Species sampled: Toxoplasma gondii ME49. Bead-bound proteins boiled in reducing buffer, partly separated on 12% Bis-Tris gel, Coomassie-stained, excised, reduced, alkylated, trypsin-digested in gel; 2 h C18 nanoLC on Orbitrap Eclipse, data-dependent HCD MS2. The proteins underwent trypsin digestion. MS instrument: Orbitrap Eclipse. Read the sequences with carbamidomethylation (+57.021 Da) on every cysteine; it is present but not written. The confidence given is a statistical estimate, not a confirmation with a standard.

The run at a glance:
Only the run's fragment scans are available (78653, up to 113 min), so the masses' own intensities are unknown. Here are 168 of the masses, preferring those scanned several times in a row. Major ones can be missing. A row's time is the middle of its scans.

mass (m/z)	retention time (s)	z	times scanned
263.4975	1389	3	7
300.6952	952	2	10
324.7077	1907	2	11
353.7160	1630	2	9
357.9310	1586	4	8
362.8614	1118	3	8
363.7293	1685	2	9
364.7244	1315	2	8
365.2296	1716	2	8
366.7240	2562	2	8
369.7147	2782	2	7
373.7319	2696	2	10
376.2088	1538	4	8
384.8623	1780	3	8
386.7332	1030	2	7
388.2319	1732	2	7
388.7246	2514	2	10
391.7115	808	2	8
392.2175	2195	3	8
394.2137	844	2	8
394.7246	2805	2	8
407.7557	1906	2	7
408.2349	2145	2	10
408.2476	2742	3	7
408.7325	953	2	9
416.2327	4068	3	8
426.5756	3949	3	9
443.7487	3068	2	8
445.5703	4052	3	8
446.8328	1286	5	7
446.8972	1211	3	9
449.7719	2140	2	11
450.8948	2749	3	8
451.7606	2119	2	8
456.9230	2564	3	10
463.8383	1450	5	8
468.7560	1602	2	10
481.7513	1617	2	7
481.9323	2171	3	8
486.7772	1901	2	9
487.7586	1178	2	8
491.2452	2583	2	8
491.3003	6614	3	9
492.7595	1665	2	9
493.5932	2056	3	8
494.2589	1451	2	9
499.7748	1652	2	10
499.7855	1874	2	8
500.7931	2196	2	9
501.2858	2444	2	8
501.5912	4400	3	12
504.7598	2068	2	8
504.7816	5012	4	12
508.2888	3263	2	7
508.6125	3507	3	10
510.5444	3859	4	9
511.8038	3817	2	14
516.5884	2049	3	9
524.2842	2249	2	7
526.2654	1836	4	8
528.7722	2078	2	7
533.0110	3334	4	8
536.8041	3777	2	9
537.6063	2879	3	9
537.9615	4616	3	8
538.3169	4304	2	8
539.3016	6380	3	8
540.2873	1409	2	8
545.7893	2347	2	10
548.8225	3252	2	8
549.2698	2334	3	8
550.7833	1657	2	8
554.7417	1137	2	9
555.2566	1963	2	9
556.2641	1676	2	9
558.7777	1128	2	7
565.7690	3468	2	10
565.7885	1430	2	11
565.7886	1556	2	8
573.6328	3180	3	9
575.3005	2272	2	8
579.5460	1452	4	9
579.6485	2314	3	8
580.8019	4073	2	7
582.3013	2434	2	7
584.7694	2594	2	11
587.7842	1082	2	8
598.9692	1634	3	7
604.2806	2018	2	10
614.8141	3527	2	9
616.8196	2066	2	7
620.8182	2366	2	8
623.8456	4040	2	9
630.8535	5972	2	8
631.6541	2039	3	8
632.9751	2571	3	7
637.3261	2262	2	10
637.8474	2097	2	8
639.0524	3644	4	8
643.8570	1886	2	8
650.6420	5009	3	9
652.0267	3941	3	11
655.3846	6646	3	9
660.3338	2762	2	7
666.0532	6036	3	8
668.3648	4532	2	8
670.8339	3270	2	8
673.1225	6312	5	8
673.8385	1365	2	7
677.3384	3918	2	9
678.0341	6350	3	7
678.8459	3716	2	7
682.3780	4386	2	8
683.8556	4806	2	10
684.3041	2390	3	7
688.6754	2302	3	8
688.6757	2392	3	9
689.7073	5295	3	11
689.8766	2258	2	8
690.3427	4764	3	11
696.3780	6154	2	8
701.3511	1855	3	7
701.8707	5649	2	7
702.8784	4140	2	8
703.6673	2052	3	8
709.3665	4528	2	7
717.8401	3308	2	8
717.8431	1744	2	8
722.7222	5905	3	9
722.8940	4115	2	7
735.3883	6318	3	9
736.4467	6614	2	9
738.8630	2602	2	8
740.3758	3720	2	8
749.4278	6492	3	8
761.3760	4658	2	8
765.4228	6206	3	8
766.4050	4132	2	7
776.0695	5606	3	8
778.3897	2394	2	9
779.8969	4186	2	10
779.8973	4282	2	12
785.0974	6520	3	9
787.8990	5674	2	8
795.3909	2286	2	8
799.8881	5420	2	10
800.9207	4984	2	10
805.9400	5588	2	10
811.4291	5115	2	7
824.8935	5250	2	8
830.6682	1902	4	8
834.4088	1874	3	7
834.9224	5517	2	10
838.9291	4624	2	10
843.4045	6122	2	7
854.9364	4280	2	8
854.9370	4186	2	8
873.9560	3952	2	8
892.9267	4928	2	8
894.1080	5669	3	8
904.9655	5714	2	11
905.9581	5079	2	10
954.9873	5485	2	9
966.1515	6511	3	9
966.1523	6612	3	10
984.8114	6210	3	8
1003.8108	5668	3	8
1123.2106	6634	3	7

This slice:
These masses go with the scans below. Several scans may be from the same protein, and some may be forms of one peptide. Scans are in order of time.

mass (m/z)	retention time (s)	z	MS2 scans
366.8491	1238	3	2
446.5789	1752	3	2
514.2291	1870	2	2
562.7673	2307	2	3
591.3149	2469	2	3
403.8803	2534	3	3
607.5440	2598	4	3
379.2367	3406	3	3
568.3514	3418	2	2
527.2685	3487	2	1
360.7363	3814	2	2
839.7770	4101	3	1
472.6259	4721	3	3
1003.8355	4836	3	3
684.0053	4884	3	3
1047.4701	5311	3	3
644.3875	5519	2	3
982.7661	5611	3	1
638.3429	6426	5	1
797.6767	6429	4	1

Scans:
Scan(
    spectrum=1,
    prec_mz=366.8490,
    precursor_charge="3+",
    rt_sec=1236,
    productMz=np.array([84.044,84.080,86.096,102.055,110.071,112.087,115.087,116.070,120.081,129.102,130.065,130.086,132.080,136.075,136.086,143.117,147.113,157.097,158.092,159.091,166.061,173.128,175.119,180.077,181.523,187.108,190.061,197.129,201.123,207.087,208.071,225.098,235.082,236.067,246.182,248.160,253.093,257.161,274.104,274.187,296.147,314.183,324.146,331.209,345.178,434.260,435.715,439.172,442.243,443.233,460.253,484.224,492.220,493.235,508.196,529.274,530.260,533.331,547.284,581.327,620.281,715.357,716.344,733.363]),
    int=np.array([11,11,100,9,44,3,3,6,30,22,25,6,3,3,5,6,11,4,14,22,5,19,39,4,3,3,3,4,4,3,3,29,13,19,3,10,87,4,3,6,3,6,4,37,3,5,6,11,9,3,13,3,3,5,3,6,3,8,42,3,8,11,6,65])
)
Peak identities: y1 +R 175.119; y2 +V 274.187; y3 +G 331.209; y4 +E 460.253; y5 +S 547.284; y6 +W 733.363; y7^2 +H 435.715; y1-NH3 158.092; y2-NH3 257.161; y3-NH3 314.183; y4-H2O 442.243; y5-H2O 529.274; y5-NH3 530.260; y6-H2O 715.357; y8-H2O^2 484.224; a2 201.123; internal-GV-CO 129.102; internal-GV 157.097; internal-DH-CO 225.098; internal-DH 253.093; internal-SEG 274.104; internal-HW 324.146; internal-DHW 439.172; immonium E-H2O 84.044; immonium L/I 86.096; immonium E 102.055; immonium H 110.071; immonium R-NH3 112.087; immonium W 159.091
Candidates:
- IDHWSEGVR 99%
From: Eukaryotic translation initiation factor 3 subunit M (TGME49_217820, A0A125YQV0)

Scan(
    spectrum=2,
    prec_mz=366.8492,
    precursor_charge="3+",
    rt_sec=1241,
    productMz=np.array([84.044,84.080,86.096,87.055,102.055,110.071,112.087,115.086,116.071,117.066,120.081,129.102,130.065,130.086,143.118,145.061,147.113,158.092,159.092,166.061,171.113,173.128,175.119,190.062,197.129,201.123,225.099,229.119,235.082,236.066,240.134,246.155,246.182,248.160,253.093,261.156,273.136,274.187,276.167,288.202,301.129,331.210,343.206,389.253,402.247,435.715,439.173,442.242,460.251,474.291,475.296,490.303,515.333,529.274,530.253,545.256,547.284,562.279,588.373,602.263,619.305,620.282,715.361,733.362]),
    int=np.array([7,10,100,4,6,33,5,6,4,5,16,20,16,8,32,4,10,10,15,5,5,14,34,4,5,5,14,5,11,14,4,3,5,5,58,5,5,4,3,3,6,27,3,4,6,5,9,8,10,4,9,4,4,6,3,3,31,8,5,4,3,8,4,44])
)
Same precursor as scan 1 and at about the same time. Shared peaks include that scan's y1, y2, y3, y4, y5, y6 and y7^2.
Peak identities: y1 +R 175.119; y2 +V 274.187; y3 +G 331.210; y4 +E 460.251; y5 +S 547.284; y6 +W 733.362; y7^2 +H 435.715; b2 +ID 229.119; y1-NH3 158.092; y4-H2O 442.242; y5-H2O 529.274; y5-NH3 530.253; a2 201.123; internal-DH-CO 225.099; internal-DH 253.093; internal-DHW 439.173; immonium E-H2O 84.044; immonium L/I 86.096; immonium E 102.055; immonium H 110.071; immonium R-NH3 112.087; immonium W 159.092
Candidates:
- IDHWSEGVR 99%
From: Eukaryotic translation initiation factor 3 subunit M (TGME49_217820, A0A125YQV0)

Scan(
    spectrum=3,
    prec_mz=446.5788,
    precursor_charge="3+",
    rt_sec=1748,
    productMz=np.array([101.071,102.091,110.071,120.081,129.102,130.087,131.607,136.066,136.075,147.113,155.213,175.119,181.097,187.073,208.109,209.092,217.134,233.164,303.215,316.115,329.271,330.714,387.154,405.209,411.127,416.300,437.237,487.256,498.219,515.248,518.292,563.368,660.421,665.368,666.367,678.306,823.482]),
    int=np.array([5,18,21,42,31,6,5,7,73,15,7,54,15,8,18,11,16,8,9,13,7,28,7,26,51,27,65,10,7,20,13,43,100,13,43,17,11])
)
Peak identities: y1 +R 175.119; y2 +K 303.215; y3 +L 416.300; y4 +F 563.368; y5 +P 660.421; y5^2 330.714; y6 +Y 823.482; b5 515.248; b6 +Y 678.306; b5-NH3 498.219; a5 487.256; internal-AD 187.073; internal-ADE 316.115; internal-ADEA 387.154; immonium F 120.081; immonium Y 136.075
Candidates:
- KADEAYPFLKR 99%
From: Eukaryotic translation initiation factor 3 subunit M (TGME49_217820, A0A125YQV0)

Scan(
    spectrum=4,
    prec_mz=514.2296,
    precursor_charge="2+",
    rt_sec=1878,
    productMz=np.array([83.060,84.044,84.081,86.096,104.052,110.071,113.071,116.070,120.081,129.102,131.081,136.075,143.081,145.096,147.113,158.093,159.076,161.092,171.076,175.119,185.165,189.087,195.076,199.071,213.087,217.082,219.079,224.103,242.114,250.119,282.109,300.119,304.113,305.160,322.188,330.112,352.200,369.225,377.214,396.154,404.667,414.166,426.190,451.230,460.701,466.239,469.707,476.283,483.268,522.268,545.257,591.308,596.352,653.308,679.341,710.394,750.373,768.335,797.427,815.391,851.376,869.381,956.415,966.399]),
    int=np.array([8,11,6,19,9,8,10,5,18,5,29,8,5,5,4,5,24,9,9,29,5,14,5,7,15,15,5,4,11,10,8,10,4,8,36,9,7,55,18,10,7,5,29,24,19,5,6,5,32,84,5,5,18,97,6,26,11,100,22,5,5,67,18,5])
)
Peak identities: y1 +R 175.119; y2 +F 322.188; y3 +E 451.230; y4 +A 522.268; y5 +M 653.308; y6 +D 768.335; y7 +T 869.381; y8 +S 956.415; b2 +AS 159.076; y1-NH3 158.093; y2-NH3 305.160; y7-H2O 851.376; y7-H2O^2 426.190; y8-H2O^2 469.707; b3-H2O 242.114; a2 131.081; internal-ST-CO 161.092; internal-ST-H2O 171.076; internal-ST 189.087; internal-TD-H2O 199.071; internal-TD 217.082; internal-STD 304.113; immonium E-H2O 84.044; immonium M 104.052; immonium F 120.081
Candidates:
- ASTDMAEFR 99%
From: Eukaryotic translation initiation factor 3 subunit M (TGME49_217820, A0A125YQV0)

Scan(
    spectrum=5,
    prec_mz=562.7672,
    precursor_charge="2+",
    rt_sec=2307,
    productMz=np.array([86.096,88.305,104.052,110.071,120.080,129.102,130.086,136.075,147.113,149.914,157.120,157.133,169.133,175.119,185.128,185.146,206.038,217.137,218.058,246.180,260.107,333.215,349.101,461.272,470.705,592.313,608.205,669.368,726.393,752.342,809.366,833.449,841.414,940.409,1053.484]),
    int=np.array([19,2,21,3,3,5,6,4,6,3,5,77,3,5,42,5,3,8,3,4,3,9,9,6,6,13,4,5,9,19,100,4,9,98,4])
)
Peak identities: y1 +K 147.113; y2 +V 246.180; y3 +S 333.215; y4 +Q 461.272; y5 +M 592.313; y6 +C 752.342; y7 +G 809.366; y8 +M 940.409; y8^2 470.705; y9 +L 1053.484; b2 +AL 185.128; y1-H2O 129.102; y1-NH3 130.086; a2 157.133; internal-GC 218.058; internal-MQ 260.107; internal-MGC 349.101; immonium L/I 86.096; immonium M 104.052
Candidates:
- ALMGCMQSVK 99%
From: Eukaryotic translation initiation factor 3 subunit M (TGME49_217820, A0A125YQV0)

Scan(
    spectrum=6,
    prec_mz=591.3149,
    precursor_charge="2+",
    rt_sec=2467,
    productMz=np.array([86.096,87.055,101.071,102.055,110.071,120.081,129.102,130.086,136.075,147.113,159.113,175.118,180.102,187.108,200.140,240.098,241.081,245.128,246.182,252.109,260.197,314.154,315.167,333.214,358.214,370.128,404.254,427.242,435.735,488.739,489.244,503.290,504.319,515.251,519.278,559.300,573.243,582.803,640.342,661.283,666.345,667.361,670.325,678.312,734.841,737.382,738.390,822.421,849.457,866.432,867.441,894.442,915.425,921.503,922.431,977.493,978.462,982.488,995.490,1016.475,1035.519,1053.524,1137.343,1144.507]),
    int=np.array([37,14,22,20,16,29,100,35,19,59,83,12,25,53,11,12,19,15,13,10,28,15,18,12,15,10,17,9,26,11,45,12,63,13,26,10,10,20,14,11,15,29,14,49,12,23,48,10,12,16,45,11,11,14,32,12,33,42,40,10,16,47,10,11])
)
Against scan 3, this peptide measures about 156.10 Da lighter. The peaks in common include that scan's b5 and b6. Moved by the same mass: scan 3's y2 to 147.113 (y1 here), y3 to 260.197 (y2 here), y5 to 504.319 (y4 here).
Peak identities: y1 +K 147.113; y2 +L 260.197; y4 +PF 504.319; y8 982.488; y9 +A 1053.524; b2 +KA 200.140; b3 +D 315.167; b5 +EA 515.251; b6 +Y 678.312; b8 +PF 922.431; b9 +L 1035.519; y1-H2O 129.102; y1-NH3 130.086; y7-H2O 849.457; b6-NH3 661.283; a8 894.442; prec-NH3^2 582.803; internal-PFL 358.214; immonium L/I 86.096; immonium E 102.055; immonium F 120.081; immonium Y 136.075
Candidates:
- KADEAYPFLK 99%
From: Eukaryotic translation initiation factor 3 subunit M (TGME49_217820, A0A125YQV0)
Probably co-isolated: SVQEAFDASVK [z=2] - b2 187.108; y2 246.182; y3 333.214; y4 404.254; y5 519.278; y6 666.345; y7 737.382; y8 866.432

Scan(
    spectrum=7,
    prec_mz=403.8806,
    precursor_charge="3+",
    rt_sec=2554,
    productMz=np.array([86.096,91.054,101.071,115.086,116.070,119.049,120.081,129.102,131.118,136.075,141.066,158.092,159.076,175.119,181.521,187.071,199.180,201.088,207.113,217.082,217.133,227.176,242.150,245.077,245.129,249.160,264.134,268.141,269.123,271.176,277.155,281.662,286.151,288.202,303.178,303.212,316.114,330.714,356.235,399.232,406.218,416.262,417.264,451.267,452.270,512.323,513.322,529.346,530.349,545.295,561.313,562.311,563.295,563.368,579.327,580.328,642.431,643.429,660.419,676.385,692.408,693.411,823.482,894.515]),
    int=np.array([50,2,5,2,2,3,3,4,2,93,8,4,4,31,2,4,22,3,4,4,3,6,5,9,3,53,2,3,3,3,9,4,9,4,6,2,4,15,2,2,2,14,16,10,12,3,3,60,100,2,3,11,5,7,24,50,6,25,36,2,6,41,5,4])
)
Against scan 3, the neutral mass is about 128.09 Da lighter. Recurring here: that scan's y1, y2, y4, y5, y5^2 and y6.
Peak identities: y1 +R 175.119; y2 +K 303.212; y4 +FL 563.368; y5 +P 660.419; y5^2 330.714; y6 +Y 823.482; y7 +A 894.515; b2 +AD 187.071; b3 +E 316.114; y1-NH3 158.092; a2 159.076; immonium L/I 86.096; immonium F 120.081; immonium Y 136.075
Candidates:
- ADEAYPFLKR 99%
From: Eukaryotic translation initiation factor 3 subunit M (TGME49_217820, A0A125YQV0)

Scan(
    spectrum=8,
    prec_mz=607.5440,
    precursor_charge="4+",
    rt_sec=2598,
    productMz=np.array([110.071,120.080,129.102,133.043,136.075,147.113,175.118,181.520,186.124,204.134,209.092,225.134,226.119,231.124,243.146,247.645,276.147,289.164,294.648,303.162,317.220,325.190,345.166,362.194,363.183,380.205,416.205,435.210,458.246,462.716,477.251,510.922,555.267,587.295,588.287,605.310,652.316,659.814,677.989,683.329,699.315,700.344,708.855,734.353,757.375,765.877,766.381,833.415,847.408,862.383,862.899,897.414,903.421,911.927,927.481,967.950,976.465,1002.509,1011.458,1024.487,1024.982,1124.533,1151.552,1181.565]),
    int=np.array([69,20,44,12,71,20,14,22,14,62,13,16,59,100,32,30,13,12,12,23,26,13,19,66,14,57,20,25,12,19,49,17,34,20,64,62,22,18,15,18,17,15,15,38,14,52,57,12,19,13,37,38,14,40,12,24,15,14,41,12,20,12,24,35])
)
Peak identities: y1 +K 147.113; y2 +G 204.134; y3 +L 317.220; y6 +EQC 734.353; y7 +Y 897.414; y8 +N 1011.458; y9 +L 1124.533; y10 +G 1181.565; y11^2 +H 659.814; y14^2 +FEE 862.383; y17^2 +PQV 1024.487; y17^3 683.329; b2 +NK 243.146; b3 +H 380.205; b4 +P 477.251; b5 +Q 605.310; b5^2 303.162; b9^2 555.267; b10^3 +H 416.205; b11^2 +G 652.316; b11^3 435.210; b12^2 +L 708.855; b13^2 +N 765.877; b13^3 510.922; b14^2 +Y 847.408; b15^2 +E 911.927; y1-H2O 129.102; y2-H2O 186.124; b2-H2O 225.134; b2-NH3 226.119; b3-H2O 362.194; b3-NH3 363.183; b5-NH3 588.287; b5-NH3^2 294.648; b12-NH3^2 700.344; b13-NH3^2 757.375; b15-NH3^2 903.421; internal-PQV 325.190; immonium H 110.071; immonium F 120.080; immonium C(cam) 133.043; immonium Y 136.075; b13^2 iso1 766.381; y17^2 iso1 1024.982
Candidates:
- NKHPQVFEEHGLNYEQCLGK 99%
From: Eukaryotic translation initiation factor 3 subunit M (TGME49_217820, A0A125YQV0)

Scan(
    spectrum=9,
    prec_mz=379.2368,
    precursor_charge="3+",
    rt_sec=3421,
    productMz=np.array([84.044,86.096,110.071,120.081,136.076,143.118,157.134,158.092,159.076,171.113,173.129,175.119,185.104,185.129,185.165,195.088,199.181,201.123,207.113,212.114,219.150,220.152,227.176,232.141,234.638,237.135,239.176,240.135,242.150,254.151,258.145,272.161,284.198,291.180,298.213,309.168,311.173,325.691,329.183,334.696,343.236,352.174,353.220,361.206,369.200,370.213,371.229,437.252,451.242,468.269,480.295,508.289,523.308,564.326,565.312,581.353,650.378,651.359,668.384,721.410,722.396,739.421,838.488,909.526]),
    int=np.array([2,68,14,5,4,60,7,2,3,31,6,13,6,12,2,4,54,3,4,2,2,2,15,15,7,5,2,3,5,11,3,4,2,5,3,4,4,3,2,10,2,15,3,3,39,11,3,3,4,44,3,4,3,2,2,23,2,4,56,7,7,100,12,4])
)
Peak identities: y1 +R 175.119; y2 +G 232.141; y3 +H 369.200; y3^2 185.104; y4 +V 468.269; y4^2 234.638; y5 +L 581.353; y5^2 291.180; y6 +S 668.384; y6^2 334.696; y7 +A 739.421; y7^2 370.213; y8 +V 838.488; y9 +A 909.526; b2 +LL 227.176; b3 +A 298.213; y1-NH3 158.092; y3-NH3 352.174; y4-NH3 451.242; y5-NH3 564.326; y6-H2O 650.378; y6-NH3 651.359; y6-H2O^2 325.691; y7-H2O 721.410; y7-NH3 722.396; y7-H2O^2 361.206; a2 199.181; internal-AV-CO 143.118; internal-LA-CO 157.134; internal-AS 159.076; internal-AV 171.113; internal-SL-CO 173.129; internal-LA 185.129; internal-HG 195.088; internal-SL 201.123; internal-VH 237.135; internal-VAS-H2O 240.135; internal-AVA 242.150; internal-ASL-H2O 254.151; internal-VAS 258.145; internal-ASL 272.161; internal-LAV 284.198; internal-AVAS 329.183; internal-VASL 371.229; internal-SLVH 437.252; immonium L/I 86.096; immonium H 110.071
Candidates:
- LLAVASLVHGR 99%
From: Eukaryotic translation initiation factor 3 subunit M (TGME49_217820, A0A125YQV0)

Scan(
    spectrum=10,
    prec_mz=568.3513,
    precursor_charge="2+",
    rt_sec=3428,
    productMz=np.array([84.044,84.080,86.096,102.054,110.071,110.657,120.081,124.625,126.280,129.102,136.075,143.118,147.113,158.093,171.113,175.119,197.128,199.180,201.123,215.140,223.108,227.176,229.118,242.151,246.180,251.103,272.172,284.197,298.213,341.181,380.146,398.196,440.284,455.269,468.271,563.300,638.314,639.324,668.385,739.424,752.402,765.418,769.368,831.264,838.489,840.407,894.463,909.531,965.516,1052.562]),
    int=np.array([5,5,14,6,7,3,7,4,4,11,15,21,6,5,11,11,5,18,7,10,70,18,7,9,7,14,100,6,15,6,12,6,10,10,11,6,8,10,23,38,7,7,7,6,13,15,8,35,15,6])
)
Same neutral mass as scan 9, in a different charge state and at about the same time. Shared peaks include that scan's b2, b3, y1, y4, y6, y7, y8 and y9.
Peak identities: y1 +R 175.119; y4 +VHG 468.271; y6 +SL 668.385; y7 +A 739.424; y8 +V 838.489; y9 +A 909.531; y9^2 455.269; b2 +LL 227.176; b3 +A 298.213; y1-NH3 158.093; a2 199.180; internal-AVA 242.151; internal-LAV 284.197; immonium L/I 86.096; immonium H 110.071
Candidates:
- LLAVASLVHGR 99%
From: Eukaryotic translation initiation factor 3 subunit M (TGME49_217820, A0A125YQV0)

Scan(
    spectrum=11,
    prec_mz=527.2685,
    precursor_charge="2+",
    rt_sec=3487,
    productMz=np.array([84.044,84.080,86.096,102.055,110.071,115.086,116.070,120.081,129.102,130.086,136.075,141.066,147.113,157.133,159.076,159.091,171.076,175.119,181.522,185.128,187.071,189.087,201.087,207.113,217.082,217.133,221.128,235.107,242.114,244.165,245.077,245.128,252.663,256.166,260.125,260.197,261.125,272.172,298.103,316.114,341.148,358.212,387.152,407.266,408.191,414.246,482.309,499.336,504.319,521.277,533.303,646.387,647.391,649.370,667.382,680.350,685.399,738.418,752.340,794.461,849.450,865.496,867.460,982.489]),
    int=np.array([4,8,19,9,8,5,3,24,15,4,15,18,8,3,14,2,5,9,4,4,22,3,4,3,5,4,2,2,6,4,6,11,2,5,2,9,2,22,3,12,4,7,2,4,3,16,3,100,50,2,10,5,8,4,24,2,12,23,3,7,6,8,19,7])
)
Relative to scan 6, this peptide measures about 128.09 Da lighter. Shared peaks include that scan's y1, y2, y4 and y8. Moved by the same mass: scan 6's b3 to 187.071 (b2 here), b5 to 387.152 (b4 here).
Peak identities: y1 +K 147.113; y2 +L 260.197; y3 +F 407.266; y4 +P 504.319; y4^2 252.663; y5 +Y 667.382; y6 +A 738.418; y7 +E 867.460; y8 +D 982.489; b2 +AD 187.071; b3 +E 316.114; b4 +A 387.152; y1-H2O 129.102; y1-NH3 130.086; y7-H2O 849.450; b3-H2O 298.103; a2 159.076; internal-EA 201.087; internal-AY-CO 207.113; internal-DE-CO 217.082; internal-PF-CO 217.133; internal-AY 235.107; internal-DE 245.077; internal-PF 245.128; internal-YP 261.125; internal-PFL 358.212; internal-YPF 408.191; internal-YPFL 521.277; immonium E-H2O 84.044; immonium K-NH3 84.080; immonium L/I 86.096; immonium E 102.055; immonium F 120.081; immonium Y 136.075
Candidates:
- ADEAYPFLK 99%
From: Eukaryotic translation initiation factor 3 subunit M (TGME49_217820, A0A125YQV0)

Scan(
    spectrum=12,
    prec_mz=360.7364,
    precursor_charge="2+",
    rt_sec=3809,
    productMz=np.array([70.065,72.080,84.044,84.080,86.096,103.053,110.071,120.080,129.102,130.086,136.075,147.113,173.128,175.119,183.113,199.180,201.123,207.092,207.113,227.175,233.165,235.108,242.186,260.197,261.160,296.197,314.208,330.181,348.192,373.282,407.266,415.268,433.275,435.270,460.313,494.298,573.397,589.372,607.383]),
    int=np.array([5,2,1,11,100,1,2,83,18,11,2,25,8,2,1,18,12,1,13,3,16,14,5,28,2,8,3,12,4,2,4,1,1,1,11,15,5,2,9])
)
Peak identities: -
Candidates: not identified

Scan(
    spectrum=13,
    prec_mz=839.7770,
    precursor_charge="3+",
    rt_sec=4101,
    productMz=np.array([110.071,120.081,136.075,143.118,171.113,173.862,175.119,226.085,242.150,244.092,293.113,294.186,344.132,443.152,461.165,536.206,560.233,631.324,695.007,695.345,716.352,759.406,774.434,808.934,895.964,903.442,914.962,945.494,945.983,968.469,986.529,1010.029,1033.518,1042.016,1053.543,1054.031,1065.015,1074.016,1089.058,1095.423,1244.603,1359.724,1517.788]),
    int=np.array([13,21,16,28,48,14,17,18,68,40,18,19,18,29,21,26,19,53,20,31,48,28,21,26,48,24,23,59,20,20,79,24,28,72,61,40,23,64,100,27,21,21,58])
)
Peak identities: y1 +R 175.119; y10 986.529; y14 1359.724; y16 +SA 1517.788; y16^2 759.406; y17^2 +V 808.934; y19^2 +SS 895.964; y20^2 +V 945.494; y21^2 +E 1010.029; y22^2 +S 1053.543; y23^2 +A 1089.058; b2 +GL 171.113; b3 +A 242.150; a2 143.118
Candidates:
- GLAVASEVSSVSAGSTKPEGVGTALSR 90%
From: Ig-like domain-containing protein (TGME49_242780, S8F9Y6)

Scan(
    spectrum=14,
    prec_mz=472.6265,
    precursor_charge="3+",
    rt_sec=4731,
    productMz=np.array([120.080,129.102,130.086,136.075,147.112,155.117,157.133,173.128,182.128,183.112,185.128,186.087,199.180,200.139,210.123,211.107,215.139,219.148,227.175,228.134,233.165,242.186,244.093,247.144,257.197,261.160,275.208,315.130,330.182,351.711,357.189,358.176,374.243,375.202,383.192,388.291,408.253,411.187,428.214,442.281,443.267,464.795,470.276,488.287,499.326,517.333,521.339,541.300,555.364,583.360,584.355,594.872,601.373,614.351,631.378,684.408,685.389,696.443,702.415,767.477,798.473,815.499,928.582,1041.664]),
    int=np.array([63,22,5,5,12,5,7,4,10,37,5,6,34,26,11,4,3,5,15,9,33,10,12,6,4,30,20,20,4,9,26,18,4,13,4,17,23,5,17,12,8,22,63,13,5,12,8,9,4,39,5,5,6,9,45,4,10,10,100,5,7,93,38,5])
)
Peak identities: y1 +K 147.112; y2 +K 275.208; y3 +L 388.291; y4 +E 517.333; y5 +N 631.378; y6 +A 702.415; y6^2 351.711; y7 +L 815.499; y7^2 408.253; y8 +I 928.582; y8^2 464.795; y9 +L 1041.664; y9^2 521.339; y10^2 +F 594.872; b2 +QV 228.134; b3 +F 375.202; b4 +L 488.287; b5 +I 601.373; y1-H2O 129.102; y1-NH3 130.086; y2-H2O 257.197; y4-H2O 499.326; y5-NH3 614.351; y6-H2O 684.408; y6-NH3 685.389; y7-NH3 798.473; b2-H2O 210.123; b2-NH3 211.107; b3-H2O 357.189; b3-NH3 358.176; b4-H2O 470.276; b5-H2O 583.360; b6-H2O 696.443; b7-H2O 767.477; a2 200.139; internal-LA-CO 157.133; internal-LA 185.128; internal-AN 186.087; internal-LI-CO 199.180; internal-VF-CO 219.148; internal-LI 227.175; internal-FL-CO 233.165; internal-LK 242.186; internal-NE 244.093; internal-VF 247.144; internal-FL 261.160; internal-ANE 315.130; internal-FLI 374.243; internal-LANE 428.214; immonium F 120.080
Candidates:
- QVFLILANELKK 99%
From: Eukaryotic translation initiation factor 3 subunit M (TGME49_217820, A0A125YQV0)

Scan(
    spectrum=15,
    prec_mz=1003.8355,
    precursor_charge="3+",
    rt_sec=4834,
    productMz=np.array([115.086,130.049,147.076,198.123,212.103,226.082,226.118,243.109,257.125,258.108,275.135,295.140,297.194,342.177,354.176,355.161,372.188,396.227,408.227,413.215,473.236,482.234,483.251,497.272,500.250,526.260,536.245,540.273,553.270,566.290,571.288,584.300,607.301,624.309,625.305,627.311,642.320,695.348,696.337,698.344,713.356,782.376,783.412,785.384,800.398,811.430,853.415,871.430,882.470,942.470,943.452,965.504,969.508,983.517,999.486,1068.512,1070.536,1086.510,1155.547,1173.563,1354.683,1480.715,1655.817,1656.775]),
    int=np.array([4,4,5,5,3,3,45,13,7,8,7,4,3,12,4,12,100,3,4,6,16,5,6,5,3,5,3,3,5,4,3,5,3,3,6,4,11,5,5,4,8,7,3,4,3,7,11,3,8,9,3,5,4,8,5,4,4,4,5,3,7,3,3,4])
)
Peak identities: y1 +Q 147.076; y2 +Q 275.135; y3 +P 372.188; y4 +T 473.236; y15 1354.683; b2 +NQ 243.109; b3 +V 342.177; b4 +A 413.215; b5 +S 500.250; b6 +A 571.288; b7 +A 642.320; b8 +A 713.356; b9 +S 800.398; b10 +A 871.430; b11 +A 942.470; b12 +G 999.486; b13 +S 1086.510; b14 +S 1173.563; b20 1655.817; y1-NH3 130.049; y2-H2O 257.125; y2-NH3 258.108; y3-H2O 354.176; y3-NH3 355.161; y5-H2O 526.260; b2-NH3 226.082; b5-H2O 482.234; b6-H2O 553.270; b7-H2O 624.309; b7-NH3 625.305; b8-H2O 695.348; b8-NH3 696.337; b9-H2O 782.376; b10-H2O 853.415; b13-H2O 1068.512; b14-H2O 1155.547; b18-NH3 1480.715; internal-PQ-CO 198.123; internal-PGG 212.103; internal-PQ 226.118; internal-PGGLA 396.227; internal-PGASLA 497.272
Candidates:
- NQVASAAASAAGSSPGGLASPGASLASGGIATPQQ 99%
From: Eukaryotic translation initiation factor 3 subunit M (TGME49_217820, A0A125YQV0)

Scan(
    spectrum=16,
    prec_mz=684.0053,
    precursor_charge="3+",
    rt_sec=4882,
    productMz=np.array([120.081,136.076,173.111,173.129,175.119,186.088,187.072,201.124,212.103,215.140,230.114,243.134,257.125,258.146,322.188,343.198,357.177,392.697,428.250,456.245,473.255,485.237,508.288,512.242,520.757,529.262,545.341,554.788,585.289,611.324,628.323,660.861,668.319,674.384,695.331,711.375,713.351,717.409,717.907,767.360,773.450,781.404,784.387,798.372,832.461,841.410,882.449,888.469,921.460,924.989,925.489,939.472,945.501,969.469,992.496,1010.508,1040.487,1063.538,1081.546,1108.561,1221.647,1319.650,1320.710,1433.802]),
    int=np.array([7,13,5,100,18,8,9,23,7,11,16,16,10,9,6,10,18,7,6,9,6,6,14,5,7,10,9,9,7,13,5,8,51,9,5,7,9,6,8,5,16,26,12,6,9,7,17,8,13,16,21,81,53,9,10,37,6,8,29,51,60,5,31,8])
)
Peak identities: y1 +R 175.119; y2 +F 322.188; y4 +SV 508.288; y5 +C 668.319; y6 +L 781.404; y7 +T 882.449; y8 +G 939.472; y9 +A 1010.508; y10 +A 1081.546; b2 +IE 243.134; b3 +N 357.177; b4 +V 456.245; b5 +E 585.289; b6 +Q 713.351; b7 +A 784.387; b8 +G 841.410; b9 +Q 969.469; y8-H2O 921.460; y9-H2O 992.496; y10-H2O 1063.538; y13-H2O 1319.650; b6-H2O 695.331; b7-NH3 767.360; a2 215.140; a4 428.250; internal-GQ 186.088; internal-AGT-H2O 212.103; internal-AGT 230.114; internal-QAG 257.125; internal-AGTL 343.198; immonium F 120.081
Candidates:
- IENVEQAGQAAGTLCSVFR 99%
From: Eukaryotic translation initiation factor 3 subunit M (TGME49_217820, A0A125YQV0)

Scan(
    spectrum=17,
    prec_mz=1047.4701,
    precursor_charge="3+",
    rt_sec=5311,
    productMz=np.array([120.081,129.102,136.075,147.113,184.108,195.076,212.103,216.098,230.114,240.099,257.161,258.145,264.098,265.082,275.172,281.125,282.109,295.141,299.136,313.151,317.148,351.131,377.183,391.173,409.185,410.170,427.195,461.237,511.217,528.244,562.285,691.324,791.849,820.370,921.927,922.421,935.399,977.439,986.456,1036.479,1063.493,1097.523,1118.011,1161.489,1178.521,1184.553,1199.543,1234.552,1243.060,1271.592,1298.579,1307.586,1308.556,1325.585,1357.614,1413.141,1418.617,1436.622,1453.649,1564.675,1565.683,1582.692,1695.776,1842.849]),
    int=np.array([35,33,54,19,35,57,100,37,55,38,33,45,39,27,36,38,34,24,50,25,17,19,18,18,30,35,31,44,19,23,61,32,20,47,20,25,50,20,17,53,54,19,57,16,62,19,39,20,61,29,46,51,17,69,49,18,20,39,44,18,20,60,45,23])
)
Peak identities: y1 +K 147.113; y2 +Q 275.172; y4 +GE 461.237; y5 +T 562.285; y6 +E 691.324; y7 +E 820.370; y8 +D 935.399; y9 +K 1063.493; y10 +D 1178.521; y11 +F 1325.585; y12 +Q 1453.649; y13 +E 1582.692; y13^2 791.849; y14 +L 1695.776; y15 +F 1842.849; y15^2 921.927; y17^2 +TQ 1036.479; y18^2 +Y 1118.011; y19^2 +Y 1199.543; y20^2 +S 1243.060; y22^2 +TQ 1357.614; b2 +NP 212.103; b3 +S 299.136; b4 +Q 427.195; b5 +T 528.244; b11 1298.579; y1-H2O 129.102; y2-H2O 257.161; y2-NH3 258.145; y10-NH3 1161.489; y11-H2O 1307.586; y11-NH3 1308.556; y12-NH3 1436.622; y13-H2O 1564.675; y16-NH3^2 977.439; y20-NH3^2 1234.552; y23-NH3^2 1413.141; b2-NH3 195.076; b3-H2O 281.125; b3-NH3 282.109; b4-H2O 409.185; b4-NH3 410.170; b5-NH3 511.217; a2 184.108; internal-SQ 216.098; internal-QT 230.114; internal-PSQ-H2O 295.141; internal-PSQ 313.151; internal-SQT 317.148; internal-TQF 377.183; immonium F 120.081; immonium Y 136.075; y15^2 iso1 922.421; y13-H2O iso1 1565.683
Candidates:
- NPSQTQSYYTQFLEQFDKDEETGEQK 99%
From: Eukaryotic translation initiation factor 3 subunit M (TGME49_217820, A0A125YQV0)

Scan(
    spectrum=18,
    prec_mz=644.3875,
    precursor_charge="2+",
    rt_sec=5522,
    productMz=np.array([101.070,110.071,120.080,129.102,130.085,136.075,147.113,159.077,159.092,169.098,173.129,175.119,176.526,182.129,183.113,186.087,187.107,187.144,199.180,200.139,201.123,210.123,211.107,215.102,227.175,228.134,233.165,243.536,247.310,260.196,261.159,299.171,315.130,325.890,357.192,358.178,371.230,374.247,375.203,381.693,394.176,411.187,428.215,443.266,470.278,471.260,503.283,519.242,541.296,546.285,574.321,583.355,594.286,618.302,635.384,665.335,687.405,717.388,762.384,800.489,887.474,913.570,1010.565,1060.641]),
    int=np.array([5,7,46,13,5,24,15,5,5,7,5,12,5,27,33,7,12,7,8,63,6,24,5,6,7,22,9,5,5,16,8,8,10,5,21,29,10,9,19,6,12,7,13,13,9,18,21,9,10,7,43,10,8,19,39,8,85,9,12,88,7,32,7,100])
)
Compared with scan 14, this peptide measures about 128.10 Da lighter. The peaks in common include scan 14's b2, b3 and y1. Moved by the same mass: scan 14's y3 to 260.196 (y2 here), y5 to 503.283 (y4 here), y6 to 574.321 (y5 here), y7 to 687.405 (y6 here), y8 to 800.489 (y7 here).
Peak identities: y1 +K 147.113; y2 +L 260.196; y4 +NE 503.283; y5 +A 574.321; y6 +L 687.405; y7 +I 800.489; y8 +L 913.570; y9 +F 1060.641; b2 +QV 228.134; b3 +F 375.203; y1-H2O 129.102; y1-NH3 130.085; y3-H2O 371.230; b2-H2O 210.123; b2-NH3 211.107; b3-H2O 357.192; b3-NH3 358.178; b4-H2O 470.278; b4-NH3 471.260; b9-H2O 1010.565; a1 101.070; a2 200.139; prec-H2O^2 635.384; internal-AN 186.087; internal-LI-CO 199.180; internal-LI 227.175; internal-FL-CO 233.165; internal-FL 261.159; internal-LAN 299.171; internal-ANE 315.130; internal-FLI 374.247; internal-LANE 428.215; immonium F 120.080
Candidates:
- QVFLILANELK 99%
From: Eukaryotic translation initiation factor 3 subunit M (TGME49_217820, A0A125YQV0)

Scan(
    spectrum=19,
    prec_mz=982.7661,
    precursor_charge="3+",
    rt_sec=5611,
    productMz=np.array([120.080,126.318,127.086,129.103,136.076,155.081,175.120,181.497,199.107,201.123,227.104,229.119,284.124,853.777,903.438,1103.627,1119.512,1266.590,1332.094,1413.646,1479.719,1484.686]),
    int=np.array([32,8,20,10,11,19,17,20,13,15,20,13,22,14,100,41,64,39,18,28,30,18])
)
Peak identities: y1 +R 175.120; y7 903.438; y9 +SE 1119.512; y10 +F 1266.590; y11 +F 1413.646; y12 +A 1484.686; y23^2 1332.094; b2 +GP 155.081; b3 +E 284.124; a2 127.086; internal-PE-CO 199.107; internal-PE 227.104; immonium F 120.080; immonium Y 136.076
Candidates:
- GPEPGEELHGDNETAFFSEPFFSSYR 90%
From: Ig-like domain-containing protein (TGME49_242780, S8F9Y6)

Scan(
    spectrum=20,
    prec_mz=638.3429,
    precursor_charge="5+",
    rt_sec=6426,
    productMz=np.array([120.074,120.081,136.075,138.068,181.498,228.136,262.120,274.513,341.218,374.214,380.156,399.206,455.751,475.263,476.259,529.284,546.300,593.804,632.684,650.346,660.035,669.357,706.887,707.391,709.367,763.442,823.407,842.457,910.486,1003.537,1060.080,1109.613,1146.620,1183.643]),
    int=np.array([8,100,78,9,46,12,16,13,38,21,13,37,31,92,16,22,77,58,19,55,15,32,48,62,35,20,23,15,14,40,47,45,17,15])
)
Peak identities: y3 +QAR 374.214; y4 +T 475.263; y5 +A 546.300; y6 +Y 709.367; y7 +N 823.407; b5 669.357; b6^2 +Q 399.206; b7 +L 910.486; b7^2 455.751; b8^2 +F 529.284; b9^2 +E 593.804; b10^2 +L 650.346; b11^2 +L 706.887; b12^2 +L 763.442; b16^2 1003.537; b17^2 +L 1060.080; b18^2 +V 1109.613; internal-FN 262.120; internal-QLV 341.218; immonium F 120.081; immonium Y 136.075; b11^2 iso1 707.391
Candidates:
- IRDHFQLFELLLSQHQLVFNYATQAR 99%
From: Eukaryotic translation initiation factor 3 subunit M (TGME49_217820, A0A125YQV0)

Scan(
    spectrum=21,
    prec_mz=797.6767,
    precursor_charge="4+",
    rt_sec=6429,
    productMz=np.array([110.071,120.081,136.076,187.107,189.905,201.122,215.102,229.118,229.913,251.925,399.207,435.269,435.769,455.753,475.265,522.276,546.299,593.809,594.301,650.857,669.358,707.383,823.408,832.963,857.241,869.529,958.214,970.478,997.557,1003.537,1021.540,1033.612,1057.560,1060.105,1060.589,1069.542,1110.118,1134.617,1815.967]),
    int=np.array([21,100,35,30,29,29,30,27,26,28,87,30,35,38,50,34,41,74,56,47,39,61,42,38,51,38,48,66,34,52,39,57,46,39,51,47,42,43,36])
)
Same neutral mass as scan 20, at another charge and at about the same time. Recurring here: that scan's b5, b6^2, b7^2, b9^2, b16^2, y4, y5 and y7.
Peak identities: y4 475.265; y5 +A 546.299; y7 +NY 823.408; y8 +F 970.478; y9 +V 1069.542; b4 522.276; b5 +F 669.358; b6^2 +Q 399.207; b7^2 +L 455.753; b8 +F 1057.560; b9^2 +E 593.809; b16^2 1003.537; internal-LS 201.122; immonium H 110.071; immonium F 120.081; immonium Y 136.076
Candidates:
- IRDHFQLFELLLSQHQLVFNYATQAR 90%
From: Eukaryotic translation initiation factor 3 subunit M (TGME49_217820, A0A125YQV0)

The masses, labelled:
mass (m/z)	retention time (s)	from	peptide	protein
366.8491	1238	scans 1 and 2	IDHWSEGVR	Eukaryotic translation initiation factor 3 subunit M (A0A125YQV0)
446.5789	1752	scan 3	KADEAYPFLKR	Eukaryotic translation initiation factor 3 subunit M (A0A125YQV0)
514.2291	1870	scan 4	ASTDMAEFR	Eukaryotic translation initiation factor 3 subunit M (A0A125YQV0)
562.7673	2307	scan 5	ALMGCMQSVK	Eukaryotic translation initiation factor 3 subunit M (A0A125YQV0)
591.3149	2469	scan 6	KADEAYPFLK	Eukaryotic translation initiation factor 3 subunit M (A0A125YQV0)
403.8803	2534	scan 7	ADEAYPFLKR	Eukaryotic translation initiation factor 3 subunit M (A0A125YQV0)
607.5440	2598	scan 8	NKHPQVFEEHGLNYEQCLGK	Eukaryotic translation initiation factor 3 subunit M (A0A125YQV0)
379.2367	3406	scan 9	LLAVASLVHGR	Eukaryotic translation initiation factor 3 subunit M (A0A125YQV0)
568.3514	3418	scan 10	LLAVASLVHGR	Eukaryotic translation initiation factor 3 subunit M (A0A125YQV0)
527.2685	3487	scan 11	ADEAYPFLK	Eukaryotic translation initiation factor 3 subunit M (A0A125YQV0)
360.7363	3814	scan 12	not assigned	-
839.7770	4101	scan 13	GLAVASEVSSVSAGSTKPEGVGTALSR	Ig-like domain-containing protein (S8F9Y6)
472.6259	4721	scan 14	QVFLILANELKK	Eukaryotic translation initiation factor 3 subunit M (A0A125YQV0)
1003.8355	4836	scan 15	NQVASAAASAAGSSPGGLASPGASLASGGIATPQQ	Eukaryotic translation initiation factor 3 subunit M (A0A125YQV0)
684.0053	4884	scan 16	IENVEQAGQAAGTLCSVFR	Eukaryotic translation initiation factor 3 subunit M (A0A125YQV0)
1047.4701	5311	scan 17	NPSQTQSYYTQFLEQFDKDEETGEQK	Eukaryotic translation initiation factor 3 subunit M (A0A125YQV0)
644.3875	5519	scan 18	QVFLILANELK	Eukaryotic translation initiation factor 3 subunit M (A0A125YQV0)
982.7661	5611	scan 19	GPEPGEELHGDNETAFFSEPFFSSYR	Ig-like domain-containing protein (S8F9Y6)
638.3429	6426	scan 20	IRDHFQLFELLLSQHQLVFNYATQAR	Eukaryotic translation initiation factor 3 subunit M (A0A125YQV0)
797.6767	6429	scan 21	IRDHFQLFELLLSQHQLVFNYATQAR	Eukaryotic translation initiation factor 3 subunit M (A0A125YQV0)

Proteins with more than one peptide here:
- Scans 1, 2, 3, 4, 5, 6, 7, 8, 9, 10, 11, 14, 15, 16, 17, 18, 20 and 21: 15 peptides of Eukaryotic translation initiation factor 3 subunit M (TGME49_217820, A0A125YQV0). These scans cover residues 32-83, 122-149, 210-221, 224-234, 312-331, 334-344 and 410-463 of its 463 residues.
- Scans 13 and 19: 2 peptides of Ig-like domain-containing protein (TGME49_242780, S8F9Y6). These scans cover residues 180-206 and 1610-1635 of its 4031 residues.